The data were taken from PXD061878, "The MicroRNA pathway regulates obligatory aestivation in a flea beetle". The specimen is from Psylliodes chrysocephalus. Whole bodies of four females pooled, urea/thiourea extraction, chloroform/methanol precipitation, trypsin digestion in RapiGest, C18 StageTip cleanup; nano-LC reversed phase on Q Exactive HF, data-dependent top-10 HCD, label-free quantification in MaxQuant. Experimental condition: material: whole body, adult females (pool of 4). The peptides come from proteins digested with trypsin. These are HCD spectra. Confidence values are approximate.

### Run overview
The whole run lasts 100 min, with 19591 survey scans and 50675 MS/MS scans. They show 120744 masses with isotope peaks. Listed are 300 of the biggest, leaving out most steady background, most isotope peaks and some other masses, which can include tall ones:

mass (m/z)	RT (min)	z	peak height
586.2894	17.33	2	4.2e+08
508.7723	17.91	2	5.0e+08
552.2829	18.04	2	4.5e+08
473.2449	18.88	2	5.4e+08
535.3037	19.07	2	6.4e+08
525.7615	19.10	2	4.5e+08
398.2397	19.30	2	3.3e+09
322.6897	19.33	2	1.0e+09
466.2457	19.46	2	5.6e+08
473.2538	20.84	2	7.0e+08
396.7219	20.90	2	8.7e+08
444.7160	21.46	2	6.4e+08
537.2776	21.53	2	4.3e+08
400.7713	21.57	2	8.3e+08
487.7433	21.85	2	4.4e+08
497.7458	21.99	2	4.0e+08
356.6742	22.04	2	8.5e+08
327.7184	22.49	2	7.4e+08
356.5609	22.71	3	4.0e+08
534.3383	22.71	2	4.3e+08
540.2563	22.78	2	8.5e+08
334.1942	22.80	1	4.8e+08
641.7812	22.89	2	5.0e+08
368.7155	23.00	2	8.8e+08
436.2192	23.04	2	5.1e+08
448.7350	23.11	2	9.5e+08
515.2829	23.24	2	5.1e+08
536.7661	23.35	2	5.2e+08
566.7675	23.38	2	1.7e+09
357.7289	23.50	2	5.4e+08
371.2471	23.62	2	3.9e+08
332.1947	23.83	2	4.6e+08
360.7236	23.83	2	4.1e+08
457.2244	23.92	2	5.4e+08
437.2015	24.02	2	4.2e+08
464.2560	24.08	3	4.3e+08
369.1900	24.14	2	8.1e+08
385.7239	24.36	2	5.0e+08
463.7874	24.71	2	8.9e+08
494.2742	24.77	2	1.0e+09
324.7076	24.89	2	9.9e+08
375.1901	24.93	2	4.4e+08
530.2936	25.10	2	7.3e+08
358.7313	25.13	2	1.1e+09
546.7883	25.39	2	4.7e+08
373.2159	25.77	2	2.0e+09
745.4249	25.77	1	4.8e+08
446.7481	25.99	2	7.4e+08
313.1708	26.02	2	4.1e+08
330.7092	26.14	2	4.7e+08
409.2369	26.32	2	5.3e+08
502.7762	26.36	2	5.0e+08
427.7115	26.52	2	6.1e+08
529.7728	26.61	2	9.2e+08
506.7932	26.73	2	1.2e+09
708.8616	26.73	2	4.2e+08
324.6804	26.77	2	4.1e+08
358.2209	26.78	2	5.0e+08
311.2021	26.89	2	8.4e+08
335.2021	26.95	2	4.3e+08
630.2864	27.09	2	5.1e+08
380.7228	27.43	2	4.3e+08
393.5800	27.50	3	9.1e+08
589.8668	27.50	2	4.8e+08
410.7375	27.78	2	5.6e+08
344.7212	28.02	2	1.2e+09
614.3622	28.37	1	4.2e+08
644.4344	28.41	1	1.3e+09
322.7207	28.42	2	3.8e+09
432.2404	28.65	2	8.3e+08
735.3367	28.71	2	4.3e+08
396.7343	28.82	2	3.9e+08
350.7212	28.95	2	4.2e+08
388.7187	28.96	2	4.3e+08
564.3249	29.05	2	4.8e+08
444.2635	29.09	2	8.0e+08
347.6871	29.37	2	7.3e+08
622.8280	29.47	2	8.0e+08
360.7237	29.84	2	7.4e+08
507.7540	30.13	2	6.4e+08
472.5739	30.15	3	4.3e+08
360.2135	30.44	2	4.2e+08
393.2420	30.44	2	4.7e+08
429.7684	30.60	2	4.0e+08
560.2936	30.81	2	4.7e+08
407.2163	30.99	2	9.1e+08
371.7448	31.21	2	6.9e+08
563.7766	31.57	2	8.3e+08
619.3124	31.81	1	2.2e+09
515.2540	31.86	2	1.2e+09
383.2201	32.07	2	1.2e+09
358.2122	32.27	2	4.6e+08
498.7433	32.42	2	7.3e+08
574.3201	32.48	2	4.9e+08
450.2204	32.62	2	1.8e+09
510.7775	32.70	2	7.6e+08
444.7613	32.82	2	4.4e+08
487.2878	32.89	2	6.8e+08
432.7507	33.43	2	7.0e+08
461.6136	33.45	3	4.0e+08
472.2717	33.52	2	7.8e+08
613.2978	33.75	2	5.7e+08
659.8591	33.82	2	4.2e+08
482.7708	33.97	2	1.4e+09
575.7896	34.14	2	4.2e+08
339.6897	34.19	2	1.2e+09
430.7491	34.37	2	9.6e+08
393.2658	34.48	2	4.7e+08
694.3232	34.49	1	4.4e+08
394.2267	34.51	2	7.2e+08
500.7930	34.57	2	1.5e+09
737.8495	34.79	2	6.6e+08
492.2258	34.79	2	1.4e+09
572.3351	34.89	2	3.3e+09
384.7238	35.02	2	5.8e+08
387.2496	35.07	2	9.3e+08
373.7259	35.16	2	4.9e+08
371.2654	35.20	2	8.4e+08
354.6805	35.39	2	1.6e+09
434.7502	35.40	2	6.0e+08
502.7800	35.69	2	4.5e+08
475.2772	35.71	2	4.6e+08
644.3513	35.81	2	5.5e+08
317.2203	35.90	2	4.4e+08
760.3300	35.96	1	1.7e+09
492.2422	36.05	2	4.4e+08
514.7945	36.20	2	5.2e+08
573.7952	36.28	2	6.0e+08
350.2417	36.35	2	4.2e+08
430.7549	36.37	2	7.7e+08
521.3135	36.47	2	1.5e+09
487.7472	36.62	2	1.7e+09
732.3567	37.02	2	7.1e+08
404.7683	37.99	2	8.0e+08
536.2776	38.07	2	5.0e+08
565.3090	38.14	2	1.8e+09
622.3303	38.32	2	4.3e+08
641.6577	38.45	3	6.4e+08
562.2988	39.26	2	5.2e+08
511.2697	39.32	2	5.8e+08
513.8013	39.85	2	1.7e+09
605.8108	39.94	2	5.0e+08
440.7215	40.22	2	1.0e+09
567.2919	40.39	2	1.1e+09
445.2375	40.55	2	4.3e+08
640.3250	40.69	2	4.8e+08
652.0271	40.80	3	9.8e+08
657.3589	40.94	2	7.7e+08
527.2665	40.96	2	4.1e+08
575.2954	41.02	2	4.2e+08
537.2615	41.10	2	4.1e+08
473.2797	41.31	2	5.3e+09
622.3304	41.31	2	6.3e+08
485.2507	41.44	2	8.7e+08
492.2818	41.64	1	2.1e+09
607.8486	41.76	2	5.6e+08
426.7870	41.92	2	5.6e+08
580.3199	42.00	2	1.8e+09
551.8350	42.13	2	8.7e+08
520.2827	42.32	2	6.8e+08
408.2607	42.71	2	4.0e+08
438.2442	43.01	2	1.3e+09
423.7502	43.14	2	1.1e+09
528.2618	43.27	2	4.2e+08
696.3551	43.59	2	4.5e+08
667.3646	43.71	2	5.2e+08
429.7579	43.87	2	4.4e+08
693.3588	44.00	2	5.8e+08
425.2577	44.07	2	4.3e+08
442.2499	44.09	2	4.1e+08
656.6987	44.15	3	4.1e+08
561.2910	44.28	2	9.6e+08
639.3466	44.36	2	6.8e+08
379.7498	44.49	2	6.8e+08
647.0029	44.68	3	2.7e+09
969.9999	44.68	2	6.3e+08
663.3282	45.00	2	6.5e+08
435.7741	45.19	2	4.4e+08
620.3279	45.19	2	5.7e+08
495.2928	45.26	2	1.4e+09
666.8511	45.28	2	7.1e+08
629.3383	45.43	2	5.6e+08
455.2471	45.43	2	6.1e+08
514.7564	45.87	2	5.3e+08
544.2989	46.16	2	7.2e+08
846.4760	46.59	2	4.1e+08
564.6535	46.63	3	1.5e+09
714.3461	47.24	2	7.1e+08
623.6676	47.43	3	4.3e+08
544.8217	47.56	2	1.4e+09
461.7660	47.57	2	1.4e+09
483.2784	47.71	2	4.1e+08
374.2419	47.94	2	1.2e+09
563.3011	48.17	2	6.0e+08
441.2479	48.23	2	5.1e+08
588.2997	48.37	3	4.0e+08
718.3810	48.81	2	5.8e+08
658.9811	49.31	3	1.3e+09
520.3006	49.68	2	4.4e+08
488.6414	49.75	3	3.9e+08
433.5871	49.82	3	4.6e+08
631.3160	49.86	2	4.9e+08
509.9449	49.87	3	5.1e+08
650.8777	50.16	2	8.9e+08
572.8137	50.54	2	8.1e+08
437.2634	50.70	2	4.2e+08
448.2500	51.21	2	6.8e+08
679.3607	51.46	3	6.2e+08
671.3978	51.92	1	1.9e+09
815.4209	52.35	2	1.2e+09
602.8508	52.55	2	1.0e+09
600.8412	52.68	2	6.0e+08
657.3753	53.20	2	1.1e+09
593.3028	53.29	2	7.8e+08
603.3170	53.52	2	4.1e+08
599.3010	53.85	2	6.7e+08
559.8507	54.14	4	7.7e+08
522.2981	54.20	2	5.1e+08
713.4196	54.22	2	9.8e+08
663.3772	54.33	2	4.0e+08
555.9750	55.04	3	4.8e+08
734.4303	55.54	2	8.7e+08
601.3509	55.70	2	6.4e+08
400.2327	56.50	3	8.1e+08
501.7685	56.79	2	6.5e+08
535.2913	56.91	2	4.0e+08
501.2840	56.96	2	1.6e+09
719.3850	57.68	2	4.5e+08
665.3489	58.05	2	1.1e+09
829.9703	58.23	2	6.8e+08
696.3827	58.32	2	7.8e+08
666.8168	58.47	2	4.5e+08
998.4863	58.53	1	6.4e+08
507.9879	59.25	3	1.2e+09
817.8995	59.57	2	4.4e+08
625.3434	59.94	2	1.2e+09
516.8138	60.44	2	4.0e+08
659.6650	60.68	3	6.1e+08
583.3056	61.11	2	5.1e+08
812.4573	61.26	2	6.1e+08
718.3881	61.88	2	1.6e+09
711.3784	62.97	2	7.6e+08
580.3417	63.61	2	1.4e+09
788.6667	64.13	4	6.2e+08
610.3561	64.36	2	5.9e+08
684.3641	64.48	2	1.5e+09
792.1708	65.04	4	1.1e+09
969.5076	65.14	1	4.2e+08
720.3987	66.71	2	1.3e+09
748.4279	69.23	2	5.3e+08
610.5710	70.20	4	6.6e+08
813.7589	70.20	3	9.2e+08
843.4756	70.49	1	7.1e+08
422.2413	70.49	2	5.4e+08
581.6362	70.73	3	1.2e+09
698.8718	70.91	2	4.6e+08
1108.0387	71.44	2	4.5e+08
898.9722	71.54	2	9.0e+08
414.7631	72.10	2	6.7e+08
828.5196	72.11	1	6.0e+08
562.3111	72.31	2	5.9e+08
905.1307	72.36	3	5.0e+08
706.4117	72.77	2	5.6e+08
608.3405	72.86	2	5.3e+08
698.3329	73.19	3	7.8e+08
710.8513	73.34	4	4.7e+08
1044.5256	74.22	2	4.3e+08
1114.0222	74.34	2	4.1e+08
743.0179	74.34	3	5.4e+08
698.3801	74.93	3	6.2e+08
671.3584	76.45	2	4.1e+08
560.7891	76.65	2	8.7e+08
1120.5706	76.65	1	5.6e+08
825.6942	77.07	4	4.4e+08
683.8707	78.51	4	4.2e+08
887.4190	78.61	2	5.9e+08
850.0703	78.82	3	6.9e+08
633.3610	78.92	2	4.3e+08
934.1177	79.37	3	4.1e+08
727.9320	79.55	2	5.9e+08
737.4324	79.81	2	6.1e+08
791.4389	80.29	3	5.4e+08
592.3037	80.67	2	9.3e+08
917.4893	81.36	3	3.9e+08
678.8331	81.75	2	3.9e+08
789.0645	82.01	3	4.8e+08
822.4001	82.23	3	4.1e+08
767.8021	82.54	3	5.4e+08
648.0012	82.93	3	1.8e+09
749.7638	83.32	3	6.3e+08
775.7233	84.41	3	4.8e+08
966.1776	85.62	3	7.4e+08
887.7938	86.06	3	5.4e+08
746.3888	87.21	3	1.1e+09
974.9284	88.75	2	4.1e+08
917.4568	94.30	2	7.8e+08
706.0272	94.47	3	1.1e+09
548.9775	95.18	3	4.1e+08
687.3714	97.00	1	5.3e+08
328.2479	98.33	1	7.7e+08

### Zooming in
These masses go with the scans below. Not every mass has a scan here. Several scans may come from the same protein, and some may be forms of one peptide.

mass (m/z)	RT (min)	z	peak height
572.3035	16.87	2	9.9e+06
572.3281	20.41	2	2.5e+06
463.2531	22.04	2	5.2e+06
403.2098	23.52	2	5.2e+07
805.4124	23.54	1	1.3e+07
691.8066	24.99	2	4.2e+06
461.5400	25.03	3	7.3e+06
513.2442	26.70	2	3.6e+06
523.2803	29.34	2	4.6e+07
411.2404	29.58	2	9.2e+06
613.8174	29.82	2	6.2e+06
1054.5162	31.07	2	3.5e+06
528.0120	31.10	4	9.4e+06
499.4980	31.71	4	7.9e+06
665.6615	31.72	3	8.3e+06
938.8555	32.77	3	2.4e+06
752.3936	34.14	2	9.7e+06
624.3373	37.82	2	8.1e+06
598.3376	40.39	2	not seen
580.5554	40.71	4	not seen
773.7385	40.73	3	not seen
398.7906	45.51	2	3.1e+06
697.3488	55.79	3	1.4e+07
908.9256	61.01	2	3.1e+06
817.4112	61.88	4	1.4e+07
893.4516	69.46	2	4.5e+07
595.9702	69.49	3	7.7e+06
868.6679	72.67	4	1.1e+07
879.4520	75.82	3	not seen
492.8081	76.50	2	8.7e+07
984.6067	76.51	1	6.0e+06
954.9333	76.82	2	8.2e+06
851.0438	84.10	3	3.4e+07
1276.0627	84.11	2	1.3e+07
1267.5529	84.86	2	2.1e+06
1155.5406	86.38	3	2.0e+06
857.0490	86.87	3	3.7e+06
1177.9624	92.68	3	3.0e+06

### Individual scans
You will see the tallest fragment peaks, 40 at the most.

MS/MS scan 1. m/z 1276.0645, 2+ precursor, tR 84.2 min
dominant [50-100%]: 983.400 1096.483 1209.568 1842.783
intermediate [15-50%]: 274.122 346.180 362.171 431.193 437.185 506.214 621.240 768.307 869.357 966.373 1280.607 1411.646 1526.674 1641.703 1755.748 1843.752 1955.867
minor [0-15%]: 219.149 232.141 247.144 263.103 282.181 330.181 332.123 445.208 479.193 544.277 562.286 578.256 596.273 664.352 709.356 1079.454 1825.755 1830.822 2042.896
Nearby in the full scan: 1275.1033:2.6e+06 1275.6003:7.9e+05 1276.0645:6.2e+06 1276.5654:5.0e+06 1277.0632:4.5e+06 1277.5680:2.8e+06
Assignment: VFDFSLSNDDMALLNTFDC(cam)NGR (confidence 99%)
Peak identities:
- 219.149: a2
- 232.141: y2
- 247.144: b2
- 263.103: int(FD)
- 346.180: y3
- 362.171: b3
- 506.214: y4
- 578.256: b5-H2O
- 596.273: b5
- 621.240: y5
- 709.356: b6
- 768.307: y6
- 869.357: y7
- 966.373: y8-NH3
- 983.400: y8
- 1079.454: y9-NH3
- 1096.483: y9
- 1209.568: y10
- 1280.607: y11
- 1411.646: y12
- 1526.674: y13
- 1641.703: y14
- 1755.748: y15
- 1825.755: y16-NH3
- 1842.783: y16
- 1955.867: y17
- 2042.896: y18

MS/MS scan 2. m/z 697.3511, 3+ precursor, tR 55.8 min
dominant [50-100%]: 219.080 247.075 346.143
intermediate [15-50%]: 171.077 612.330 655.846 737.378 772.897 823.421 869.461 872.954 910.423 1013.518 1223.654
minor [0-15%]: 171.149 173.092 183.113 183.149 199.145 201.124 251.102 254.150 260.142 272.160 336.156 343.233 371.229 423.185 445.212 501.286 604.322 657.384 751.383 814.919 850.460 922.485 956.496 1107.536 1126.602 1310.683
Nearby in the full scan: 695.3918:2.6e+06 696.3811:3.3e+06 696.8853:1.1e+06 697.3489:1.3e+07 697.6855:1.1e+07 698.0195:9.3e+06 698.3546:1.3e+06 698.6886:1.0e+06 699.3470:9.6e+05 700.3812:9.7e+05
Assignment: DMVVTAYSPLGSPDRPWAK (confidence 99%)
Peak identities:
- 171.149: int(VV-CO)
- 173.092: int(TA)
- 199.145: int(VV)
- 201.124: y2-NH3
- 219.080: a2
- 247.075: b2
- 251.102: int(YS)
- 254.150: int(VTA-H2O)
- 272.160: int(VTA)
- 336.156: int(TAY)
- 346.143: b3
- 371.229: int(VVTA)
- 423.185: int(TAYS)
- 445.212: b4
- 501.286: y4
- 612.330: y11++
- 655.846: y12++
- 657.384: y5
- 737.378: y13++
- 772.897: y14++
- 823.421: y15++
- 869.461: y7
- 872.954: y16++
- 922.485: y17++
- 956.496: y8
- 1013.518: y9
- 1126.602: y10
- 1223.654: y11
- 1310.683: y12

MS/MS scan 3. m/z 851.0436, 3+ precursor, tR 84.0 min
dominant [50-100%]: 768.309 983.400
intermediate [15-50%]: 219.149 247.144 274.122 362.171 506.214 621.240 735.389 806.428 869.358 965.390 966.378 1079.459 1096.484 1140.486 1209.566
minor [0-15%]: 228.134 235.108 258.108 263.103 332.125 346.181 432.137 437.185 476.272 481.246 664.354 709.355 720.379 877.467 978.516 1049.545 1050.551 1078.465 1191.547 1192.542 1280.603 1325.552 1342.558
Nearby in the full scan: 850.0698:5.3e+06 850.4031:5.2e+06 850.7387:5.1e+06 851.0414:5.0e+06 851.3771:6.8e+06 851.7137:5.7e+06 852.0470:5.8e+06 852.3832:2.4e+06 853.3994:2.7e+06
Same neutral mass as scan 1, in a different charge state and at about the same time. Recurring here: that scan's y4, y5, y6, y7, y8, y9, y10 and y11.
Assignment: VFDFSLSNDDMALLNTFDC(cam)NGR (confidence 99%)
Peak identities:
- 219.149: a2
- 228.134: int(LN)
- 235.108: int(FS)
- 247.144: b2
- 263.103: int(FD)
- 346.181: y3
- 362.171: b3
- 432.137: int(SNDD)
- 506.214: y4
- 621.240: y5
- 709.355: b6
- 768.309: y6
- 869.358: y7
- 965.390: y8-H2O
- 966.378: y8-NH3
- 983.400: y8
- 1078.465: y9-H2O
- 1079.459: y9-NH3
- 1096.484: y9
- 1140.486: b10
- 1191.547: y10-H2O
- 1192.542: y10-NH3
- 1209.566: y10
- 1280.603: y11
- 1342.558: b12

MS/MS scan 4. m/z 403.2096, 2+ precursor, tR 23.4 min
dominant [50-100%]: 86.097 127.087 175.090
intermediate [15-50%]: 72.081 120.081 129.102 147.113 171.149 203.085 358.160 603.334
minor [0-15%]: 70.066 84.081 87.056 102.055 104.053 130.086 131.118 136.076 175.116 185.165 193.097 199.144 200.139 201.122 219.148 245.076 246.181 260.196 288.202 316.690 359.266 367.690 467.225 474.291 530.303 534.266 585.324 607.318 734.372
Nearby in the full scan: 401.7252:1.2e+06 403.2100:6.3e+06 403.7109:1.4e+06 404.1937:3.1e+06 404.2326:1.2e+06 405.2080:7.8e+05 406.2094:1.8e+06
Assignment: AMEDLVK (confidence 99%)
Peak identities:
- 72.081: Imm-V
- 84.081: Imm-K-NH3
- 86.097: Imm-L/I
- 102.055: Imm-E
- 104.053: Imm-M
- 129.102: y1-H2O
- 130.086: y1-NH3
- 147.113: y1
- 175.090: a2
- 203.085: b2
- 245.076: int(ED)
- 246.181: y2
- 358.160: int(EDL)
- 359.266: y3
- 367.690: y6++
- 474.291: y4
- 585.324: y5-H2O
- 603.334: y5
- 734.372: y6

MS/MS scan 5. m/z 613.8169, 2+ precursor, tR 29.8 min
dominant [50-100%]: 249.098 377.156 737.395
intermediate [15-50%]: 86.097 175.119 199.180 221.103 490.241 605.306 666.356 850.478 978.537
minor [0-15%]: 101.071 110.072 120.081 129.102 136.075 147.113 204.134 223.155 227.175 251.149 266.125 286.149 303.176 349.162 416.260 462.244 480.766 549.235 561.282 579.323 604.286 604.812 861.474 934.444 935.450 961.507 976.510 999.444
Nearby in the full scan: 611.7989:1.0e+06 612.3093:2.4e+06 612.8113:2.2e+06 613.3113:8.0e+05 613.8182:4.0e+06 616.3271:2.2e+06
Assignment: (pyro)-QHQIASYIQR (confidence 99%)
Peak identities:
- 86.097: Imm-L/I
- 101.071: Imm-Q
- 110.072: Imm-H
- 136.075: Imm-Y
- 175.119: y1
- 221.103: a2
- 249.098: b2
- 266.125: int(HQ)
- 286.149: y2-NH3
- 303.176: y2
- 349.162: a3
- 377.156: b3
- 416.260: y3
- 462.244: a4
- 480.766: y8-H2O++
- 490.241: b4
- 561.282: b5
- 579.323: y4
- 604.812: p-H2O++
- 605.306: p-NH3++
- 666.356: y5
- 737.395: y6
- 850.478: y7
- 961.507: y8-NH3
- 978.537: y8

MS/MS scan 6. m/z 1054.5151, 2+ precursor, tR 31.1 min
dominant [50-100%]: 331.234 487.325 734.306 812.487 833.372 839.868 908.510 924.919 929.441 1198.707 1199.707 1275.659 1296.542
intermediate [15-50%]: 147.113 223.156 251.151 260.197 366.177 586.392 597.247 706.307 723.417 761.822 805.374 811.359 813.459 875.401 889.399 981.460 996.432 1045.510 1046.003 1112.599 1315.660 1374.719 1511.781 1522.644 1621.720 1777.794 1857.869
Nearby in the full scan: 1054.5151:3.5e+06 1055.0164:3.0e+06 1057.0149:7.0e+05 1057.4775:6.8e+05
Assignment: HIDC(cam)AHVYGNEPEVGVALK (confidence 99%)
Peak identities:
- 147.113: y1
- 223.156: a2
- 251.151: b2
- 260.197: y2
- 331.234: y3
- 366.177: b3
- 487.325: y5
- 586.392: y6
- 597.247: b5
- 706.307: a6
- 734.306: b6
- 761.822: b13++
- 805.374: a7
- 811.359: b14++
- 812.487: y8
- 833.372: b7
- 839.868: b15++
- 889.399: b16++
- 924.919: b17++
- 929.441: y17++
- 981.460: b18++
- 996.432: b8
- 1045.510: p-H2O++
- 1046.003: p-NH3++
- 1112.599: y11
- 1275.659: y12
- 1296.542: b11
- 1374.719: y13
- 1511.781: y14
- 1522.644: b13
- 1621.720: b14
- 1777.794: b16
- 1857.869: y17

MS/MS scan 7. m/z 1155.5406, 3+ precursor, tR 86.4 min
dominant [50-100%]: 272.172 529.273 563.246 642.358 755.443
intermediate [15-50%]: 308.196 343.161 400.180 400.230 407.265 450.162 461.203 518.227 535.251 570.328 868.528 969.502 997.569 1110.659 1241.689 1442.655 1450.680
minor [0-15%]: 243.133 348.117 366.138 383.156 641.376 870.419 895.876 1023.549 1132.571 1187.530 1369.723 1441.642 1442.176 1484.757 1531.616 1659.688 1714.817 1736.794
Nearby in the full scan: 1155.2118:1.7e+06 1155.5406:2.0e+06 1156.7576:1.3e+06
Assignment: NDIGYPPLVYAC(cam)EQEDN(deam)DQMLELLIEQPR via the M+1 peak (confidence 60%); or NDIGYPPLVYAC(cam)EQEDNDQMLELLIEQPR via the M+2 peak (confidence 20%); or NDIGYPPLVYAC(cam)EQ(deam)EDNDQMLELLIEQPR via the M+1 peak (confidence 5%); or NDIGYPPLVYAC(cam)EQEDNDQ(deam)MLELLIEQPR via the M+1 peak (confidence 5%)
Deamidation and a 13C precursor both add about 1 Da.
Peak identities for the first candidate:
- 243.133: int(LE)
- 272.172: y2
- 308.196: int(PPL)
- 343.161: b3
- 383.156: b4-NH3
- 400.180: b4
- 400.230: y3
- 407.265: int(PPLV)
- 529.273: y4
- 535.251: a5
- 563.246: b5
- 570.328: int(PPLVY)
- 642.358: y5
- 755.443: y6
- 868.528: y7
- 969.502: b9
- 997.569: y8
- 1110.659: y9
- 1132.571: b10
- 1241.689: y10
- 1442.176: y24-H2O++
- 1442.655: y24-NH3++
- 1714.817: y14

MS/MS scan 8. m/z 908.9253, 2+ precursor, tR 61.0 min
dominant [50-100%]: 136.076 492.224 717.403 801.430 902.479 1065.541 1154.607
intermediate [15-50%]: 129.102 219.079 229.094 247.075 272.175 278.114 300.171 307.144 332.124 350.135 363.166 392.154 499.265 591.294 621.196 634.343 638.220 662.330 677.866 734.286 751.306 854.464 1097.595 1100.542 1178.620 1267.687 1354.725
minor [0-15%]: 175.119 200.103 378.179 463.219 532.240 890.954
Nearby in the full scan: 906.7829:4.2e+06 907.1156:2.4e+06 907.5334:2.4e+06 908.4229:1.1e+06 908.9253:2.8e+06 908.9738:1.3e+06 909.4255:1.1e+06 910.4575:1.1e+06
Assignment: DMYNNIYTPLVNAC(cam)K via the M+1 peak (confidence 99%)
Peak identities:
- 129.102: y1-H2O
- 136.076: Imm-Y
- 219.079: a2
- 229.094: int(NN)
- 247.075: b2
- 278.114: int(YN)
- 307.144: y2
- 378.179: y3
- 392.154: int(YNN)
- 492.224: y4
- 591.294: y5
- 621.196: b5-NH3
- 638.220: b5
- 734.286: b6-NH3
- 751.306: b6
- 801.430: y7
- 902.479: y8
- 1065.541: y9
- 1178.620: y10

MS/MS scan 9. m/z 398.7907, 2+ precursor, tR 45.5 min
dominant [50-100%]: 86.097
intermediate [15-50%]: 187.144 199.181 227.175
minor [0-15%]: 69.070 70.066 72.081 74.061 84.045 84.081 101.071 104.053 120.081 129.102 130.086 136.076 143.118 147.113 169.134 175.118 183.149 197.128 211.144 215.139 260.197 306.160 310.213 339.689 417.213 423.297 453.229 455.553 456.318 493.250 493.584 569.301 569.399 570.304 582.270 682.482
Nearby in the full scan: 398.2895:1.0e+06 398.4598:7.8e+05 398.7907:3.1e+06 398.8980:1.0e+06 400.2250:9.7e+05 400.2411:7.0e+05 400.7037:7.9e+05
Assignment: IILPVIK via the M+1 peak (confidence 98%)
Peak identities:
- 70.066: Imm-P
- 72.081: Imm-V
- 84.081: Imm-K-NH3
- 86.097: Imm-L/I
- 129.102: y1-H2O
- 130.086: y1-NH3
- 147.113: y1
- 169.134: int(PV-CO)
- 183.149: int(LP-CO)
- 197.128: int(PV)
- 199.181: a2
- 211.144: int(LP)
- 227.175: b2
- 260.197: y2
- 310.213: int(LPV)
- 423.297: int(ILPV)
- 456.318: y4
- 569.399: y5
- 682.482: y6

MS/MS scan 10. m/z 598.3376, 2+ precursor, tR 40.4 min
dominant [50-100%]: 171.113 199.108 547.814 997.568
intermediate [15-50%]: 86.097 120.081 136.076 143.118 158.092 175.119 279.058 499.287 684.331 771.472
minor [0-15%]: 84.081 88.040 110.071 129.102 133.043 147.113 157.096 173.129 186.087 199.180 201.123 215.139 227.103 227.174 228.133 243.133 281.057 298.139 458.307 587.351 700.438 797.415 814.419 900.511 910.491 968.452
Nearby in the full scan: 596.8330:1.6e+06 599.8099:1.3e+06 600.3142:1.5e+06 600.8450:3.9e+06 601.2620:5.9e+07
Assignment: TPPEAIELVAR (confidence 99%)
Peak identities:
- 86.097: Imm-L/I
- 158.092: y1-NH3
- 171.113: a2
- 175.119: y1
- 199.108: b2
- 215.139: int(IE-CO)
- 227.103: int(PE)
- 243.133: int(IE)
- 298.139: int(PEA)
- 458.307: y4
- 499.287: y9++
- 547.814: y10++
- 587.351: y5
- 700.438: y6
- 771.472: y7
- 900.511: y8
- 997.568: y9

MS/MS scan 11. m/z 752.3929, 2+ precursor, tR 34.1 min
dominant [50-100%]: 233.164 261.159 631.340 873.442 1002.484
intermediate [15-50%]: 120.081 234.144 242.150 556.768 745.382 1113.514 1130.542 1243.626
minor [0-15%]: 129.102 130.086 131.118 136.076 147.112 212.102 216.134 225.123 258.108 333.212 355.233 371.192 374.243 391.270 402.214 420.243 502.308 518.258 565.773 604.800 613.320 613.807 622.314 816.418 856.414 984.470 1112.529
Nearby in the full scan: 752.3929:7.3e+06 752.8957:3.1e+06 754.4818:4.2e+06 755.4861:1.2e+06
Assignment: FLLQEGANPNSVSK (confidence 99%)
Peak identities:
- 120.081: Imm-F
- 129.102: y1-H2O
- 130.086: y1-NH3
- 147.112: y1
- 212.102: int(NP)
- 216.134: y2-H2O
- 233.164: a2
- 234.144: y2
- 242.150: int(LQ)
- 258.108: int(QE)
- 261.159: b2
- 333.212: y3
- 355.233: int(LLQ)
- 371.192: int(LQE)
- 374.243: b3
- 420.243: y4
- 556.768: y11-H2O++
- 565.773: y11++
- 613.807: y12-NH3++
- 622.314: y12++
- 631.340: b5
- 745.382: y7
- 816.418: y8
- 856.414: b8-NH3
- 873.442: b8
- 984.470: y10-H2O
- 1002.484: y10
- 1112.529: y11-H2O
- 1113.514: y11-NH3
- 1130.542: y11
- 1243.626: y12

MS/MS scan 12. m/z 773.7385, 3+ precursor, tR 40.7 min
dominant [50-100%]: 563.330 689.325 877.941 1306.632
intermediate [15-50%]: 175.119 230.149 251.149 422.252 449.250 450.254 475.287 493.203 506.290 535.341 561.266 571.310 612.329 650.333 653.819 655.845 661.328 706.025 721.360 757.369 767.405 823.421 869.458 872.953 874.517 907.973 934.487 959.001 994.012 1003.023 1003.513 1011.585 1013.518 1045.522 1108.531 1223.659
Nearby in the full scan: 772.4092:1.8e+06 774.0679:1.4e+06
Against scan 2, the neutral mass is about 229.16 Da heavier. Shared peaks include that scan's y7, y9, y11, y11++, y12++, y15++ and y16++.
Assignment: TKDMVVTAYSPLGSPDRPWAK (confidence 90%)
Peak identities:
- 230.149: b2
- 612.329: y11++
- 655.845: y12++
- 823.421: y15++
- 869.458: y7
- 872.953: y16++
- 1013.518: y9
- 1045.522: y19++
- 1223.659: y11

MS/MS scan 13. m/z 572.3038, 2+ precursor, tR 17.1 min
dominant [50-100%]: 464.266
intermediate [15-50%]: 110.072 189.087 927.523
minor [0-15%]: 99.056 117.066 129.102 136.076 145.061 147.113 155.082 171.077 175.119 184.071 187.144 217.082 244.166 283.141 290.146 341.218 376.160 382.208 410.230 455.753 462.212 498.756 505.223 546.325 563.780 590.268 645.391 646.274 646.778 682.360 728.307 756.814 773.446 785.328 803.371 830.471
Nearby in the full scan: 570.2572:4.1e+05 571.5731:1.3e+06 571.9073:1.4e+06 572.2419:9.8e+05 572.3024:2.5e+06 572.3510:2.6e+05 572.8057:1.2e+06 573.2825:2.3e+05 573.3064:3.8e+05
Assignment: SEPGQVTQAVK (confidence 99%)
Peak identities:
- 129.102: y1-H2O
- 147.113: y1
- 155.082: int(PG)
- 189.087: a2
- 217.082: b2
- 283.141: int(PGQ)
- 382.208: int(PGQV)
- 455.753: y9-NH3++
- 464.266: y9++
- 546.325: y5
- 645.391: y6
- 773.446: y7
- 830.471: y8
- 927.523: y9

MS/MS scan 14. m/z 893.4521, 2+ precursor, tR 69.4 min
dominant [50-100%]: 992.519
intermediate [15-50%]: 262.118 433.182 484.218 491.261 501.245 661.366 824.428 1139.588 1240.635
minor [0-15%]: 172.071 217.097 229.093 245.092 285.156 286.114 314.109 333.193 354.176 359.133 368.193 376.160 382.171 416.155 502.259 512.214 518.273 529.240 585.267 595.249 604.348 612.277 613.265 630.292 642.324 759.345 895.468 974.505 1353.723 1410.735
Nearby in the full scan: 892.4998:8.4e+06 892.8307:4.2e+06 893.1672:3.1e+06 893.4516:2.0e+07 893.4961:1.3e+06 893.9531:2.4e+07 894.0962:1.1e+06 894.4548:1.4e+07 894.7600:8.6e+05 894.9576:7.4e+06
Assignment: FNNGLTFPAYGLGTWK (confidence 99%)
Peak identities:
- 172.071: int(NG)
- 229.093: int(NN)
- 245.092: b2-NH3
- 262.118: b2
- 285.156: int(NGL)
- 286.114: int(NNG)
- 333.193: y2
- 359.133: b3-NH3
- 376.160: b3
- 416.155: b4-NH3
- 433.182: b4
- 491.261: y4
- 529.240: b5-NH3
- 604.348: y5
- 630.292: b6-NH3
- 661.366: y6
- 824.428: y7
- 895.468: y8
- 974.505: y9-H2O
- 992.519: y9
- 1139.588: y10
- 1240.635: y11
- 1353.723: y12
- 1410.735: y13

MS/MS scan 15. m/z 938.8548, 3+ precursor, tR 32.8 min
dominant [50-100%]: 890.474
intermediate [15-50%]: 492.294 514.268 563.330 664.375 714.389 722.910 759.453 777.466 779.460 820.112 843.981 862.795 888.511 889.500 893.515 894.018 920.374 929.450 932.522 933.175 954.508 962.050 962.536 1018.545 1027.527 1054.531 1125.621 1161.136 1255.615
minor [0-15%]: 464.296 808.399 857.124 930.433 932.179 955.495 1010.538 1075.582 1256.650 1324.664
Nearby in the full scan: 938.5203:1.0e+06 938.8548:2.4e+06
Assignment: LLQHATIKPVTNQIEVHPYLNQQK via the M+2 peak (confidence 90%)
Peak identities:
- 464.296: a4
- 492.294: b4
- 514.268: y8++
- 563.330: b5
- 664.375: b6
- 722.910: b13++
- 759.453: b7-H2O
- 777.466: b7
- 779.460: b14++
- 820.112: y21+++
- 843.981: b15++
- 862.795: y22+++
- 890.474: y7
- 893.515: b16++
- 894.018: b16++ isotope
- 932.179: p-H2O+++
- 932.522: p-NH3+++
- 954.508: y16++
- 962.050: b17++
- 1018.545: y17++
- 1027.527: y8
- 1125.621: y19++
- 1161.136: y20++

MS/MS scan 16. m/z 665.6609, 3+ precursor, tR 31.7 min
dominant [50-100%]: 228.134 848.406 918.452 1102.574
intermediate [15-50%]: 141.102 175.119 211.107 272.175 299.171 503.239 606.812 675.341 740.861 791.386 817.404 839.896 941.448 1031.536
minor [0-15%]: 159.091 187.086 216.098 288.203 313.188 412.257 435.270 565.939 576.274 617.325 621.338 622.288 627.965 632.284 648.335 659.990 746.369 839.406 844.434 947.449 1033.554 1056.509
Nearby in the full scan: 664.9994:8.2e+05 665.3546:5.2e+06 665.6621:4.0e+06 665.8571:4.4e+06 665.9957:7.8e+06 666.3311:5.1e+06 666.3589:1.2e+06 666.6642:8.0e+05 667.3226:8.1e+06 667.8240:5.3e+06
Assignment: LWNTMHRPDLVEPAC(cam)R (confidence 99%)
Peak identities:
- 159.091: Imm-W
- 175.119: y1
- 216.098: int(NT)
- 272.175: a2
- 503.239: y4
- 565.939: y14+++
- 576.274: b9++
- 606.812: y10++
- 627.965: y15+++
- 632.284: y5
- 659.990: p-NH3+++
- 675.341: y11++
- 740.861: y12++
- 791.386: y13++
- 839.406: y14-H2O++
- 839.896: y14-NH3++
- 844.434: y7
- 848.406: y14++
- 941.448: y15++
- 1056.509: y9
Probably mixed in: VQALTAEAEEIR [z=2] - b2 228.134, y2 288.203, b3 299.171, b4 412.257, y5 617.325, y6 746.369, y7 817.404, y8 918.452, y9 1031.536, y10 1102.574

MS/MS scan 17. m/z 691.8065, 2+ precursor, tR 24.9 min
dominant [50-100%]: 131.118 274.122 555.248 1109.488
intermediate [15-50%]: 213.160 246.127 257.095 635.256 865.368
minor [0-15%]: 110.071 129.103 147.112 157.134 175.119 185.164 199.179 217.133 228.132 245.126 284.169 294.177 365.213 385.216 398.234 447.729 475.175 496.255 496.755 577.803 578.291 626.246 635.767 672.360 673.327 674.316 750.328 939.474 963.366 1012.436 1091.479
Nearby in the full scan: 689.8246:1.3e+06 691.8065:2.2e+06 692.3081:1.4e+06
Assignment: IC(cam)PFDDSYTHK (confidence 99%)
Peak identities:
- 110.071: Imm-H
- 129.103: y1-H2O
- 147.112: y1
- 217.133: int(PF-CO)
- 245.126: int(PF)
- 246.127: a2
- 274.122: b2
- 284.169: y2
- 385.216: y3
- 555.248: y9++
- 635.256: y10++
- 750.328: y6
- 865.368: y7
- 1012.436: y8
- 1091.479: y9-H2O
- 1109.488: y9

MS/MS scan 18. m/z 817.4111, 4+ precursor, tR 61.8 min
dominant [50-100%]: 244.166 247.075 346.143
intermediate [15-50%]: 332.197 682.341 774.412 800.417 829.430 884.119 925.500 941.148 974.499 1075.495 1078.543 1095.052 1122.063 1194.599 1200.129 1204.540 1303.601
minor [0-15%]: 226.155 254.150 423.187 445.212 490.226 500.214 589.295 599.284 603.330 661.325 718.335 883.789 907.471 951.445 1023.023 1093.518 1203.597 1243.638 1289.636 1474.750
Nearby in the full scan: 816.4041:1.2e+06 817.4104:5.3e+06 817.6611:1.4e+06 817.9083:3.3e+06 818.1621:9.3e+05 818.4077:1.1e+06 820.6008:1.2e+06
Assignment: DMVVTAYSPLGSPDRPWAKPGDPQLLDDPK via the M+1 peak (confidence 90%)
Peak identities:
- 226.155: y2-H2O
- 244.166: y2
- 247.075: b2
- 346.143: b3
- 423.187: int(TAYS)
- 445.212: b4
- 589.295: y11-NH3++
- 599.284: b6-H2O
- 682.341: int(PQLLDD)
- 800.417: y22+++
- 829.430: y23+++
- 883.789: y24+++
- 884.119: y24+++ isotope
- 925.500: y8
- 941.148: y26+++
- 974.499: y17++
- 1023.023: y18++
- 1095.052: y20++
- 1194.599: y11
- 1200.129: y22++
- 1243.638: y23++

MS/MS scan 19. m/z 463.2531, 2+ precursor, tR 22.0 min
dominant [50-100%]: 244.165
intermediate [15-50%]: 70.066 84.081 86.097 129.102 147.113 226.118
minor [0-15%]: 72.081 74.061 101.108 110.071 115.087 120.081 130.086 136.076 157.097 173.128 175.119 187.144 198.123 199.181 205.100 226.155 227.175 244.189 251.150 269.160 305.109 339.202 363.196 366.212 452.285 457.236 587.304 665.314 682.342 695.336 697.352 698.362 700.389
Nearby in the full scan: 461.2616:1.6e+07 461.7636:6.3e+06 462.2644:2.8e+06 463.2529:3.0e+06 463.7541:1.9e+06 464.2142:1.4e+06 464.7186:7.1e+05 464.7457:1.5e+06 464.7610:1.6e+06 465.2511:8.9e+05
Assignment: PQLLDDPK (confidence 98%)
Peak identities:
- 70.066: Imm-P
- 84.081: Imm-K-NH3
- 86.097: Imm-L/I
- 101.108: Imm-K
- 129.102: y1-H2O
- 130.086: y1-NH3
- 147.113: y1
- 198.123: a2
- 199.181: int(LL-CO)
- 226.118: b2
- 226.155: y2-H2O
- 227.175: int(LL)
- 244.165: y2
- 339.202: b3
- 452.285: b4
- 587.304: y5
- 665.314: b6-NH3
- 682.342: b6
- 700.389: y6

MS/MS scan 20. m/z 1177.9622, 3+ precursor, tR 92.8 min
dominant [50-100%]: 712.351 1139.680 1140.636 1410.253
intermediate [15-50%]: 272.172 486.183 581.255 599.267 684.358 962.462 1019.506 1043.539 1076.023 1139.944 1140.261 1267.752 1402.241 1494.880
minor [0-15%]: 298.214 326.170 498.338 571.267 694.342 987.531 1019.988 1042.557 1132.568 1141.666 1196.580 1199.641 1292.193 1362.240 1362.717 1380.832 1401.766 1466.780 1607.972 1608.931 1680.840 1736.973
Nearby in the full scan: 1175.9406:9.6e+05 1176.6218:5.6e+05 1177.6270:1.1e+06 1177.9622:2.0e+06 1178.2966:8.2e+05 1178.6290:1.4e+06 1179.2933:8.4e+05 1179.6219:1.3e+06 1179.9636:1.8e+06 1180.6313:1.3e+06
Assignment: LPN(deam)GSELPPLFNFTEHELNIQPALNFVLLPR via the M+1 peak (confidence 90%)
Peak identities:
- 272.172: y2
- 326.170: b3
- 486.183: int(PN(deam)GSE)
- 498.338: y4
- 581.255: b6-H2O
- 599.267: b6
- 684.358: a7
- 694.342: b7-H2O
- 712.351: b7
- 962.462: b17++
- 1076.023: b19++
- 1132.568: b20++
- 1139.680: y10
- 1196.580: b21++
- 1267.752: y11
- 1380.832: y12
- 1401.766: y24-NH3++
- 1410.253: y24++
- 1466.780: y25++
- 1494.880: y13
- 1607.972: y14
- 1736.973: y15

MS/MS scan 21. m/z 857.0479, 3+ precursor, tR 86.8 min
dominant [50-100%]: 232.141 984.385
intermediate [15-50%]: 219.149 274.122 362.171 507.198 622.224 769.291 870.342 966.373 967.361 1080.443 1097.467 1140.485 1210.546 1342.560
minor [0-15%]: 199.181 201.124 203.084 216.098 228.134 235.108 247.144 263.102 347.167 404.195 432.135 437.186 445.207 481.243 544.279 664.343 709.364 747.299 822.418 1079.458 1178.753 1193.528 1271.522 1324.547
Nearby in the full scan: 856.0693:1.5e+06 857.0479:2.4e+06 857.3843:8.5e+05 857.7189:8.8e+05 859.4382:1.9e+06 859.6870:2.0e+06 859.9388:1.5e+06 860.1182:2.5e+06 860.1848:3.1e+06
Assignment: VFDFSLSNDDM(ox)ALLNTFDC(cam)N(deam)GR via the M+1 peak (confidence 70%)
Peak identities:
- 201.124: int(SL)
- 216.098: int(NT)
- 219.149: a2
- 228.134: int(LN)
- 232.141: y2
- 235.108: int(FS)
- 247.144: b2
- 263.102: int(FD)
- 347.167: y3
- 362.171: b3
- 432.135: int(SNDD)
- 507.198: y4
- 622.224: y5
- 769.291: y6
- 870.342: y7
- 966.373: y8-H2O
- 967.361: y8-NH3
- 984.385: y8
- 1079.458: y9-H2O
- 1080.443: y9-NH3
- 1097.467: y9
- 1140.485: b10
- 1193.528: y10-NH3
- 1210.546: y10

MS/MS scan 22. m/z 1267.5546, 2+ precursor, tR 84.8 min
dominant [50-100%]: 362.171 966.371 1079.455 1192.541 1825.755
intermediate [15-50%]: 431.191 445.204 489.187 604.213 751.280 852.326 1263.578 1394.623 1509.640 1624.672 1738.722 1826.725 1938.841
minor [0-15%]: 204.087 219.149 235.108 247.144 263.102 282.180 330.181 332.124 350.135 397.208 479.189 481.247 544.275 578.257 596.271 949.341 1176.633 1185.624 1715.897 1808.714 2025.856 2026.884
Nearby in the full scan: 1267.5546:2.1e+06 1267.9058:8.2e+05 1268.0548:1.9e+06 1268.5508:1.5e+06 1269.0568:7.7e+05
Relative to scan 3, this peptide measures about 17.01 Da lighter. Shared peaks include that scan's b2 and b3. Shifted by that mass: that scan's y5 to 604.213, y6 to 751.280, y7 to 852.326, y8 to 966.371, y9 to 1079.455.
Assignment: VFDFSLSNDDMALLNTFDC(cam)N(-nh3)GR (confidence 70%)
Peak identities:
- 219.149: a2
- 235.108: int(FS)
- 247.144: b2
- 263.102: int(FD)
- 332.124: int(DFS-H2O)
- 350.135: int(DFS)
- 362.171: b3
- 489.187: y4
- 578.257: b5-H2O
- 596.271: b5
- 604.213: y5
- 751.280: y6
- 852.326: y7
- 949.341: y8-NH3
- 966.371: y8
- 1079.455: y9
- 1192.541: y10
- 1263.578: y11
- 1394.623: y12
- 1509.640: y13
- 1624.672: y14
- 1738.722: y15
- 1808.714: y16-NH3
- 1825.755: y16
- 1938.841: y17
- 2025.856: y18

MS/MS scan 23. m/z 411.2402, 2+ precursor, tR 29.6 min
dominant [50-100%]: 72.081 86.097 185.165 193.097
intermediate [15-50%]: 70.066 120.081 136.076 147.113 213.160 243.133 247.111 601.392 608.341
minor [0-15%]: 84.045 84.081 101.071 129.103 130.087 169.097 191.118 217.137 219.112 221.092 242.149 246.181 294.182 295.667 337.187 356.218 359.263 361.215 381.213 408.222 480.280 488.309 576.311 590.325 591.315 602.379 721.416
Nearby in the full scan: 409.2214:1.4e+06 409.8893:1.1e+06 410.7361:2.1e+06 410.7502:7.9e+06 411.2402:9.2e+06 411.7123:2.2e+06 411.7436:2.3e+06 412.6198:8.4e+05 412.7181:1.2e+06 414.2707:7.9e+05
Assignment: GYIEIVK (confidence 99%)
Peak identities:
- 72.081: Imm-V
- 84.045: Imm-E-H2O
- 84.081: Imm-K-NH3
- 86.097: Imm-L/I
- 129.103: y1-H2O
- 130.087: y1-NH3
- 136.076: Imm-Y
- 147.113: y1
- 185.165: int(IV-CO)
- 193.097: a2
- 213.160: int(IV)
- 221.092: b2
- 243.133: int(IE)
- 246.181: y2
- 356.218: int(IEI)
- 359.263: y3
- 488.309: y4
- 601.392: y5

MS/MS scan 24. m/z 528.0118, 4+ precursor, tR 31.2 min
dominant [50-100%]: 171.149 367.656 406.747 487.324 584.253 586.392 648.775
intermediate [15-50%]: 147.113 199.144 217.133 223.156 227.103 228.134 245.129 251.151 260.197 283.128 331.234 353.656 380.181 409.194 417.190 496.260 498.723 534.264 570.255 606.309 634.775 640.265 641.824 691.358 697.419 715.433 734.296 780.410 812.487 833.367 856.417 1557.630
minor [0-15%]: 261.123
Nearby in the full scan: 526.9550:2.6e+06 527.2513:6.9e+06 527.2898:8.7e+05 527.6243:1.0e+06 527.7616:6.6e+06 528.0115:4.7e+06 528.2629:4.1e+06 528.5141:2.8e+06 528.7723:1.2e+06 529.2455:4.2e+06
Assignment: HIDC(cam)AHVYGNEPEVGVALK via the M+1 peak (confidence 99%)
Peak identities:
- 147.113: y1
- 223.156: a2
- 227.103: int(EP)
- 228.134: int(GVA)
- 251.151: b2
- 260.197: y2
- 331.234: y3
- 367.656: b6++
- 406.747: y8++
- 417.190: b7++
- 487.324: y5
- 498.723: b8++
- 584.253: b10++
- 586.392: y6
- 640.265: b11-NH3++
- 648.775: b11++
- 697.419: y7-H2O
- 715.433: y7
- 812.487: y8
- 833.367: b7

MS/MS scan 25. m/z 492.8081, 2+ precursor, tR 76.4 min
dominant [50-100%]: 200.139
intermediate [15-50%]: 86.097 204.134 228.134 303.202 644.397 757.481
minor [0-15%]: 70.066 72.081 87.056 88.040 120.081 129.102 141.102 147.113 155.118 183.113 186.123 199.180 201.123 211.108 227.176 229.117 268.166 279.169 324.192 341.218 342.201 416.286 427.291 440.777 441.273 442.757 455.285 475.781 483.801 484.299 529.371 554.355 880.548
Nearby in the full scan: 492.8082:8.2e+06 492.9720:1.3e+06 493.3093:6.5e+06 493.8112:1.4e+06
Assignment: NLLDLLVGK (confidence 99%)
Peak identities:
- 72.081: Imm-V
- 86.097: Imm-L/I
- 87.056: a1
- 88.040: Imm-D
- 129.102: y1-H2O
- 147.113: y1
- 186.123: y2-H2O
- 199.180: int(LL-CO)
- 200.139: a2
- 201.123: int(LD-CO)
- 204.134: y2
- 211.108: b2-NH3
- 227.176: int(LL)
- 228.134: b2
- 229.117: int(LD)
- 303.202: y3
- 324.192: b3-NH3
- 341.218: b3
- 342.201: int(LLD)
- 416.286: y4
- 441.273: int(DLLV)
- 455.285: int(LLDL)
- 483.801: p-H2O++
- 484.299: p-NH3++
- 529.371: y5
- 644.397: y6
- 757.481: y7

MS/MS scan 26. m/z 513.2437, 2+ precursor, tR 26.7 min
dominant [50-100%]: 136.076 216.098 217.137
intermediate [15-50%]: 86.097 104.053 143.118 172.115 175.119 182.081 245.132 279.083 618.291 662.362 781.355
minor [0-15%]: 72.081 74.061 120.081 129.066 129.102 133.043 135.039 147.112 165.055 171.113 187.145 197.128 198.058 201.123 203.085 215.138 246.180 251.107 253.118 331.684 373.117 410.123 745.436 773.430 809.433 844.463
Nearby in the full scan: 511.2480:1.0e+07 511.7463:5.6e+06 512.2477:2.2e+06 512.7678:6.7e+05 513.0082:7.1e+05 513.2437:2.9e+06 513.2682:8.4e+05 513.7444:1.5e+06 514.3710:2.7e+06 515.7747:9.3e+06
Assignment: MIYPC(cam)DVK (confidence 98%)
Peak identities:
- 72.081: Imm-V
- 86.097: Imm-L/I
- 104.053: Imm-M
- 129.102: y1-H2O
- 133.043: Imm-C(cam)
- 136.076: Imm-Y
- 147.112: y1
- 217.137: a2
- 245.132: b2
- 246.180: y2
- 373.117: int(PC(cam)D)
- 618.291: y5
- 781.355: y6

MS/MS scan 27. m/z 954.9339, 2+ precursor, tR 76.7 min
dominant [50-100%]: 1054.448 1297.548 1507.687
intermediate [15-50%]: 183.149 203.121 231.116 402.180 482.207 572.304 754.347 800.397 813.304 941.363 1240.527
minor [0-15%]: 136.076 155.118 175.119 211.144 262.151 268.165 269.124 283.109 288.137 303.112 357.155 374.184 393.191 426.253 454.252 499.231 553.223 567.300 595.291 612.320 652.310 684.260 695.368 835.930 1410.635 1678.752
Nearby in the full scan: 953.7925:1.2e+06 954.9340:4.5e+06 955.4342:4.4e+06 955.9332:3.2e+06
Assignment: VMGNPIGWLQEMC(cam)MSR (confidence 99%)
Peak identities:
- 175.119: y1
- 183.149: int(PI-CO)
- 203.121: a2
- 211.144: int(PI)
- 231.116: b2
- 262.151: y2
- 268.165: int(PIG)
- 269.124: int(GNP)
- 288.137: b3
- 303.112: int(MGN)
- 374.184: a4
- 393.191: y3
- 402.180: b4
- 482.207: b5-NH3
- 499.231: b5
- 553.223: y4
- 595.291: b6-NH3
- 612.320: b6
- 652.310: b7-NH3
- 684.260: y5
- 754.347: y12++
- 813.304: y6
- 941.363: y7
- 1054.448: y8
- 1240.527: y9
- 1297.548: y10
- 1410.635: y11
- 1507.687: y12
- 1678.752: y14

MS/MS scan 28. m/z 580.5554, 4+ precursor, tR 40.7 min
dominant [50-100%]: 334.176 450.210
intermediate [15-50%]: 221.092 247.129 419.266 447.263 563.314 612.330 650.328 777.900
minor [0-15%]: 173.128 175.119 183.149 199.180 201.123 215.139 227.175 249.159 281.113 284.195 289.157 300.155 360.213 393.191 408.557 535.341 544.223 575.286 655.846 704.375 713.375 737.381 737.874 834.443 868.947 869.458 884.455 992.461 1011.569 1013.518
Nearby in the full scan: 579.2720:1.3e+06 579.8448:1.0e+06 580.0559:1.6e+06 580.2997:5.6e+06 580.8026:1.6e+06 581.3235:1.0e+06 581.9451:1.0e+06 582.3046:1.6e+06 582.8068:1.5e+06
The same neutral mass as scan 12, in a different charge state and at about the same time. Shared peaks include that scan's y7, y9, y11++ and y12++.
Assignment: TKDMVVTAYSPLGSPDRPWAK (confidence 90%)
Peak identities:
- 201.123: y2-NH3
- 408.557: y11+++
- 575.286: b5
- 612.330: y11++
- 655.846: y12++
- 737.381: y13++
- 869.458: y7
- 1013.518: y9

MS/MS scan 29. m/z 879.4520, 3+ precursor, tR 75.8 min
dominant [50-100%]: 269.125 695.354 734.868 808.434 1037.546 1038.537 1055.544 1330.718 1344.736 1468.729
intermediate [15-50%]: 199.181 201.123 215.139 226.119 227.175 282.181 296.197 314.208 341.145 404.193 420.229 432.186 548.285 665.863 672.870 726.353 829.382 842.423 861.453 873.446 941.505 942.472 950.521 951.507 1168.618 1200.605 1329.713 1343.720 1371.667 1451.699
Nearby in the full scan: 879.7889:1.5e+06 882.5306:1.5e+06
Assignment: ILIENGSDVNIPGNYSAALFQC(cam)IK (confidence 99%)
Peak identities:
- 199.181: a2
- 227.175: b2
- 269.125: int(PGN)
- 420.229: y3
- 432.186: int(PGNY)
- 548.285: y4
- 695.354: y5
- 726.353: y13-NH3++
- 734.868: y13++
- 808.434: y6
- 842.423: b8
- 873.446: p-H2O+++
- 941.505: b9
- 950.521: y8
- 1037.546: y9
- 1055.544: b10
- 1168.618: b11
- 1200.605: y10
- 1371.667: y12
- 1451.699: y13-NH3
- 1468.729: y13

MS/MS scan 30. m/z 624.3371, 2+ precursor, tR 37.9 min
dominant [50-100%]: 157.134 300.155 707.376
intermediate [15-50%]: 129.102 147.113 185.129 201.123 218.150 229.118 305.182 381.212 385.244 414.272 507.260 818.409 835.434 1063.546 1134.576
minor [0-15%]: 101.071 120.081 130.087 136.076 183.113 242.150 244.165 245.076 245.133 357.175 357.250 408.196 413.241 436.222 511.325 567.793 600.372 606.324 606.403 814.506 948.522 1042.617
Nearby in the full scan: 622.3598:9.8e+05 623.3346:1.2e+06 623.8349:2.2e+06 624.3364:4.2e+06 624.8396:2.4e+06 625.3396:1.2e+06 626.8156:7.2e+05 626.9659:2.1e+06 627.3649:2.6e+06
Assignment: LADLQTVAMSAK (confidence 99%)
Peak identities:
- 101.071: Imm-Q
- 129.102: y1-H2O
- 130.087: y1-NH3
- 147.113: y1
- 157.134: a2
- 185.129: b2
- 201.123: y2-NH3
- 218.150: y2
- 229.118: int(DL)
- 242.150: int(LQ)
- 300.155: b3
- 305.182: y3
- 357.175: int(DLQ)
- 385.244: a4
- 413.241: b4
- 436.222: y4
- 507.260: y5
- 567.793: y11++
- 606.324: y6
- 707.376: y7
- 818.409: y8-NH3
- 835.434: y8
- 948.522: y9
- 1063.546: y10
- 1134.576: y11

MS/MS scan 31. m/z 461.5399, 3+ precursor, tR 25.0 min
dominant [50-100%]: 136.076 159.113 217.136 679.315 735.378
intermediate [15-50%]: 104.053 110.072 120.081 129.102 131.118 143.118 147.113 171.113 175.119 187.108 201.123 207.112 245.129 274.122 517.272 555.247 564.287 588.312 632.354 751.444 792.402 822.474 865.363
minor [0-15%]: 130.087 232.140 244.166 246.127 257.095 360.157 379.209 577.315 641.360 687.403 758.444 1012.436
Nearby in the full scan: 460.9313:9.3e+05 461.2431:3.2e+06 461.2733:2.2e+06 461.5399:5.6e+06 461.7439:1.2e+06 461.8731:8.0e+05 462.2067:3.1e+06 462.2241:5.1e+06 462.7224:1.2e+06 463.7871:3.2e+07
Same neutral mass as scan 17, at another charge and at about the same time. The peaks in common include scan 17's b2, y1, y7, y8 and y9++.
Assignment: IC(cam)PFDDSYTHK (confidence 90%)
Peak identities:
- 110.072: Imm-H
- 120.081: Imm-F
- 129.102: y1-H2O
- 130.087: y1-NH3
- 136.076: Imm-Y
- 147.113: y1
- 246.127: a2
- 274.122: b2
- 360.157: int(PFD)
- 555.247: y9++
- 865.363: y7
- 1012.436: y8

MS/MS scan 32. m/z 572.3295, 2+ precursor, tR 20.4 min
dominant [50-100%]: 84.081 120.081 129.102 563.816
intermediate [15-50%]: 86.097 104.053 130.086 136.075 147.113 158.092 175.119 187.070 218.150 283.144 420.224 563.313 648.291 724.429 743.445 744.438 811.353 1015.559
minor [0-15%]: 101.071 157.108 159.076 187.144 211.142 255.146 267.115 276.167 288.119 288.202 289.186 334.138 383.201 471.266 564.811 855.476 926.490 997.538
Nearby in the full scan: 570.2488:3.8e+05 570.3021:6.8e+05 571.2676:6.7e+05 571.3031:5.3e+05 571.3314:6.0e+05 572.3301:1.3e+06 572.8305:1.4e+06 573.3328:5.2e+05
Assignment: KGNTPLIMAAK (confidence 99%)
Peak identities:
- 84.081: Imm-K-NH3
- 86.097: Imm-L/I
- 104.053: Imm-M
- 129.102: y1-H2O
- 130.086: y1-NH3
- 147.113: y1
- 211.142: int(PL)
- 218.150: y2
- 283.144: b3-NH3
- 289.186: y3
- 383.201: b4-H2O
- 420.224: y4
- 471.266: y9-NH3++
- 563.816: p-NH3++
- 724.429: b7
- 743.445: y7
- 855.476: b8
- 997.538: b10
- 1015.559: y10

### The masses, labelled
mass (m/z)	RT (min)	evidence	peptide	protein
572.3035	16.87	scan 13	SEPGQVTQAVK	NADP-dependent oxidoreductase domain-containing protein (A0A9P0CJZ4)
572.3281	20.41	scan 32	KGNTPLIMAAK	Ankyrin repeat protein (A0A9P0CG26)
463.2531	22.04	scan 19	PQLLDDPK	NADP-dependent oxidoreductase domain-containing protein (A0A9P0CJZ4)
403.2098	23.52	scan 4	AMEDLVK	NADP-dependent oxidoreductase domain-containing protein (A0A9P0CJZ4)
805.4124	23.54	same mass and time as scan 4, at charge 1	AMEDLVK	NADP-dependent oxidoreductase domain-containing protein (A0A9P0CJZ4)
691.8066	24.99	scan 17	IC(cam)PFDDSYTHK	NADP-dependent oxidoreductase domain-containing protein (A0A9P0CJZ4)
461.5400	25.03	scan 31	IC(cam)PFDDSYTHK	NADP-dependent oxidoreductase domain-containing protein (A0A9P0CJZ4)
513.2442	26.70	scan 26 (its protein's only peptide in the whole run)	MIYPC(cam)DVK	Uncharacterized protein (A0A9P0D3Y2) (rests on one peptide)
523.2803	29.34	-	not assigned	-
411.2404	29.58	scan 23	GYIEIVK	Ankyrin repeat protein (A0A9P0CG26)
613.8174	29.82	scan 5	(pyro)-QHQIASYIQR	Ankyrin repeat protein (A0A9P0CG26)
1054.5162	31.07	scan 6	HIDC(cam)AHVYGNEPEVGVALK	NADP-dependent oxidoreductase domain-containing protein (A0A9P0CJZ4)
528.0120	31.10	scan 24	HIDC(cam)AHVYGNEPEVGVALK via the M+1 peak	NADP-dependent oxidoreductase domain-containing protein (A0A9P0CJZ4)
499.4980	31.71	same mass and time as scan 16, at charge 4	LWNTMHRPDLVEPAC(cam)R	NADP-dependent oxidoreductase domain-containing protein (A0A9P0CJZ4)
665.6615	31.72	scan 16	LWNTMHRPDLVEPAC(cam)R	NADP-dependent oxidoreductase domain-containing protein (A0A9P0CJZ4)
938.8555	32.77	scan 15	LLQHATIKPVTNQIEVHPYLNQQK via the M+2 peak	NADP-dependent oxidoreductase domain-containing protein (A0A9P0CJZ4)
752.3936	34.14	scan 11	FLLQEGANPNSVSK	Ankyrin repeat protein (A0A9P0CG26)
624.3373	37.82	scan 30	LADLQTVAMSAK	DRBM domain-containing protein (A0A9P0G787)
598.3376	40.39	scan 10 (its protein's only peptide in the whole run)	TPPEAIELVAR	Protein kinase domain-containing protein (A0A9P0G764) (rests on one peptide)
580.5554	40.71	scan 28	TKDMVVTAYSPLGSPDRPWAK	NADP-dependent oxidoreductase domain-containing protein (A0A9P0CJZ4)
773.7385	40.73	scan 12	TKDMVVTAYSPLGSPDRPWAK	NADP-dependent oxidoreductase domain-containing protein (A0A9P0CJZ4)
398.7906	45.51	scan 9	IILPVIK via the M+1 peak	Ankyrin repeat protein (A0A9P0CG26)
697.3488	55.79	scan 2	DMVVTAYSPLGSPDRPWAK	NADP-dependent oxidoreductase domain-containing protein (A0A9P0CJZ4)
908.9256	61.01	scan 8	DMYNNIYTPLVNAC(cam)K via the M+1 peak	Ankyrin repeat protein (A0A9P0CG26)
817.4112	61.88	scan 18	DMVVTAYSPLGSPDRPWAKPGDPQLLDDPK via the M+1 peak	NADP-dependent oxidoreductase domain-containing protein (A0A9P0CJZ4)
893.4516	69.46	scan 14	FNNGLTFPAYGLGTWK	NADP-dependent oxidoreductase domain-containing protein (A0A9P0CJZ4)
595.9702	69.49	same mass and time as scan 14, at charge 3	FNNGLTFPAYGLGTWK	NADP-dependent oxidoreductase domain-containing protein (A0A9P0CJZ4)
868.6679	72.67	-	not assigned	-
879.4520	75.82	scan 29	ILIENGSDVNIPGNYSAALFQC(cam)IK	Ankyrin repeat protein (A0A9P0CG26)
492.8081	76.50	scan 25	NLLDLLVGK	DRBM domain-containing protein (A0A9P0G787)
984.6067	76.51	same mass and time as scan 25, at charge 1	NLLDLLVGK	DRBM domain-containing protein (A0A9P0G787)
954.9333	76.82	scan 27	VMGNPIGWLQEMC(cam)MSR	DRBM domain-containing protein (A0A9P0G787)
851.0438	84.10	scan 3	VFDFSLSNDDMALLNTFDC(cam)NGR	NADP-dependent oxidoreductase domain-containing protein (A0A9P0CJZ4)
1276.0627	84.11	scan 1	VFDFSLSNDDMALLNTFDC(cam)NGR	NADP-dependent oxidoreductase domain-containing protein (A0A9P0CJZ4)
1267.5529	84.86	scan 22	VFDFSLSNDDMALLNTFDC(cam)N(-nh3)GR (uncertain)	NADP-dependent oxidoreductase domain-containing protein (A0A9P0CJZ4), if the peptide is right
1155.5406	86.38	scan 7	NDIGYPPLVYAC(cam)EQEDN(deam)DQMLELLIEQPR via the M+1 peak (uncertain)	Ankyrin repeat protein (A0A9P0CG26)
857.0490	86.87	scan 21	VFDFSLSNDDM(ox)ALLNTFDC(cam)N(deam)GR via the M+1 peak (uncertain)	NADP-dependent oxidoreductase domain-containing protein (A0A9P0CJZ4), if the peptide is right
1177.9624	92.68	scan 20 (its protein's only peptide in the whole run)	LPN(deam)GSELPPLFNFTEHELNIQPALNFVLLPR via the M+1 peak	Protein kinase domain-containing protein (A0A9P0G764) (rests on one peptide)

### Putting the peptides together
- Scans 1, 2, 3, 4, 6, 12, 13, 14, 15, 16, 17, 18, 19, 24, 28 and 31: 12 peptides of NADP-dependent oxidoreductase domain-containing protein (PSYICH_LOCUS6027, A0A9P0CJZ4). These scans cover residues 9-35, 44-62, 81-96, 146-152, 172-195, 202-233 and 276-308 of its 317 residues. Scans 21 and 22 may belong here too.
- Scans 5, 7, 8, 9, 11, 23, 29 and 32: 8 peptides of Ankyrin repeat protein (PSYICH_LOCUS1982, A0A9P0CG26). These scans cover residues 28-34, 40-68, 113-123, 191-226, 235-258 and 295-304 of its 306 residues.
- Scans 10 and 20: 2 peptides of Protein kinase domain-containing protein (PSYICH_LOCUS1339, A0A9P0G764). These scans cover residues 309-319 and 350-380 of its 419 residues.
- Scans 25, 27 and 30: 3 peptides of DRBM domain-containing protein (PSYICH_LOCUS886, A0A9P0G787). These scans cover residues 127-135, 165-180 and 299-310 of its 385 residues.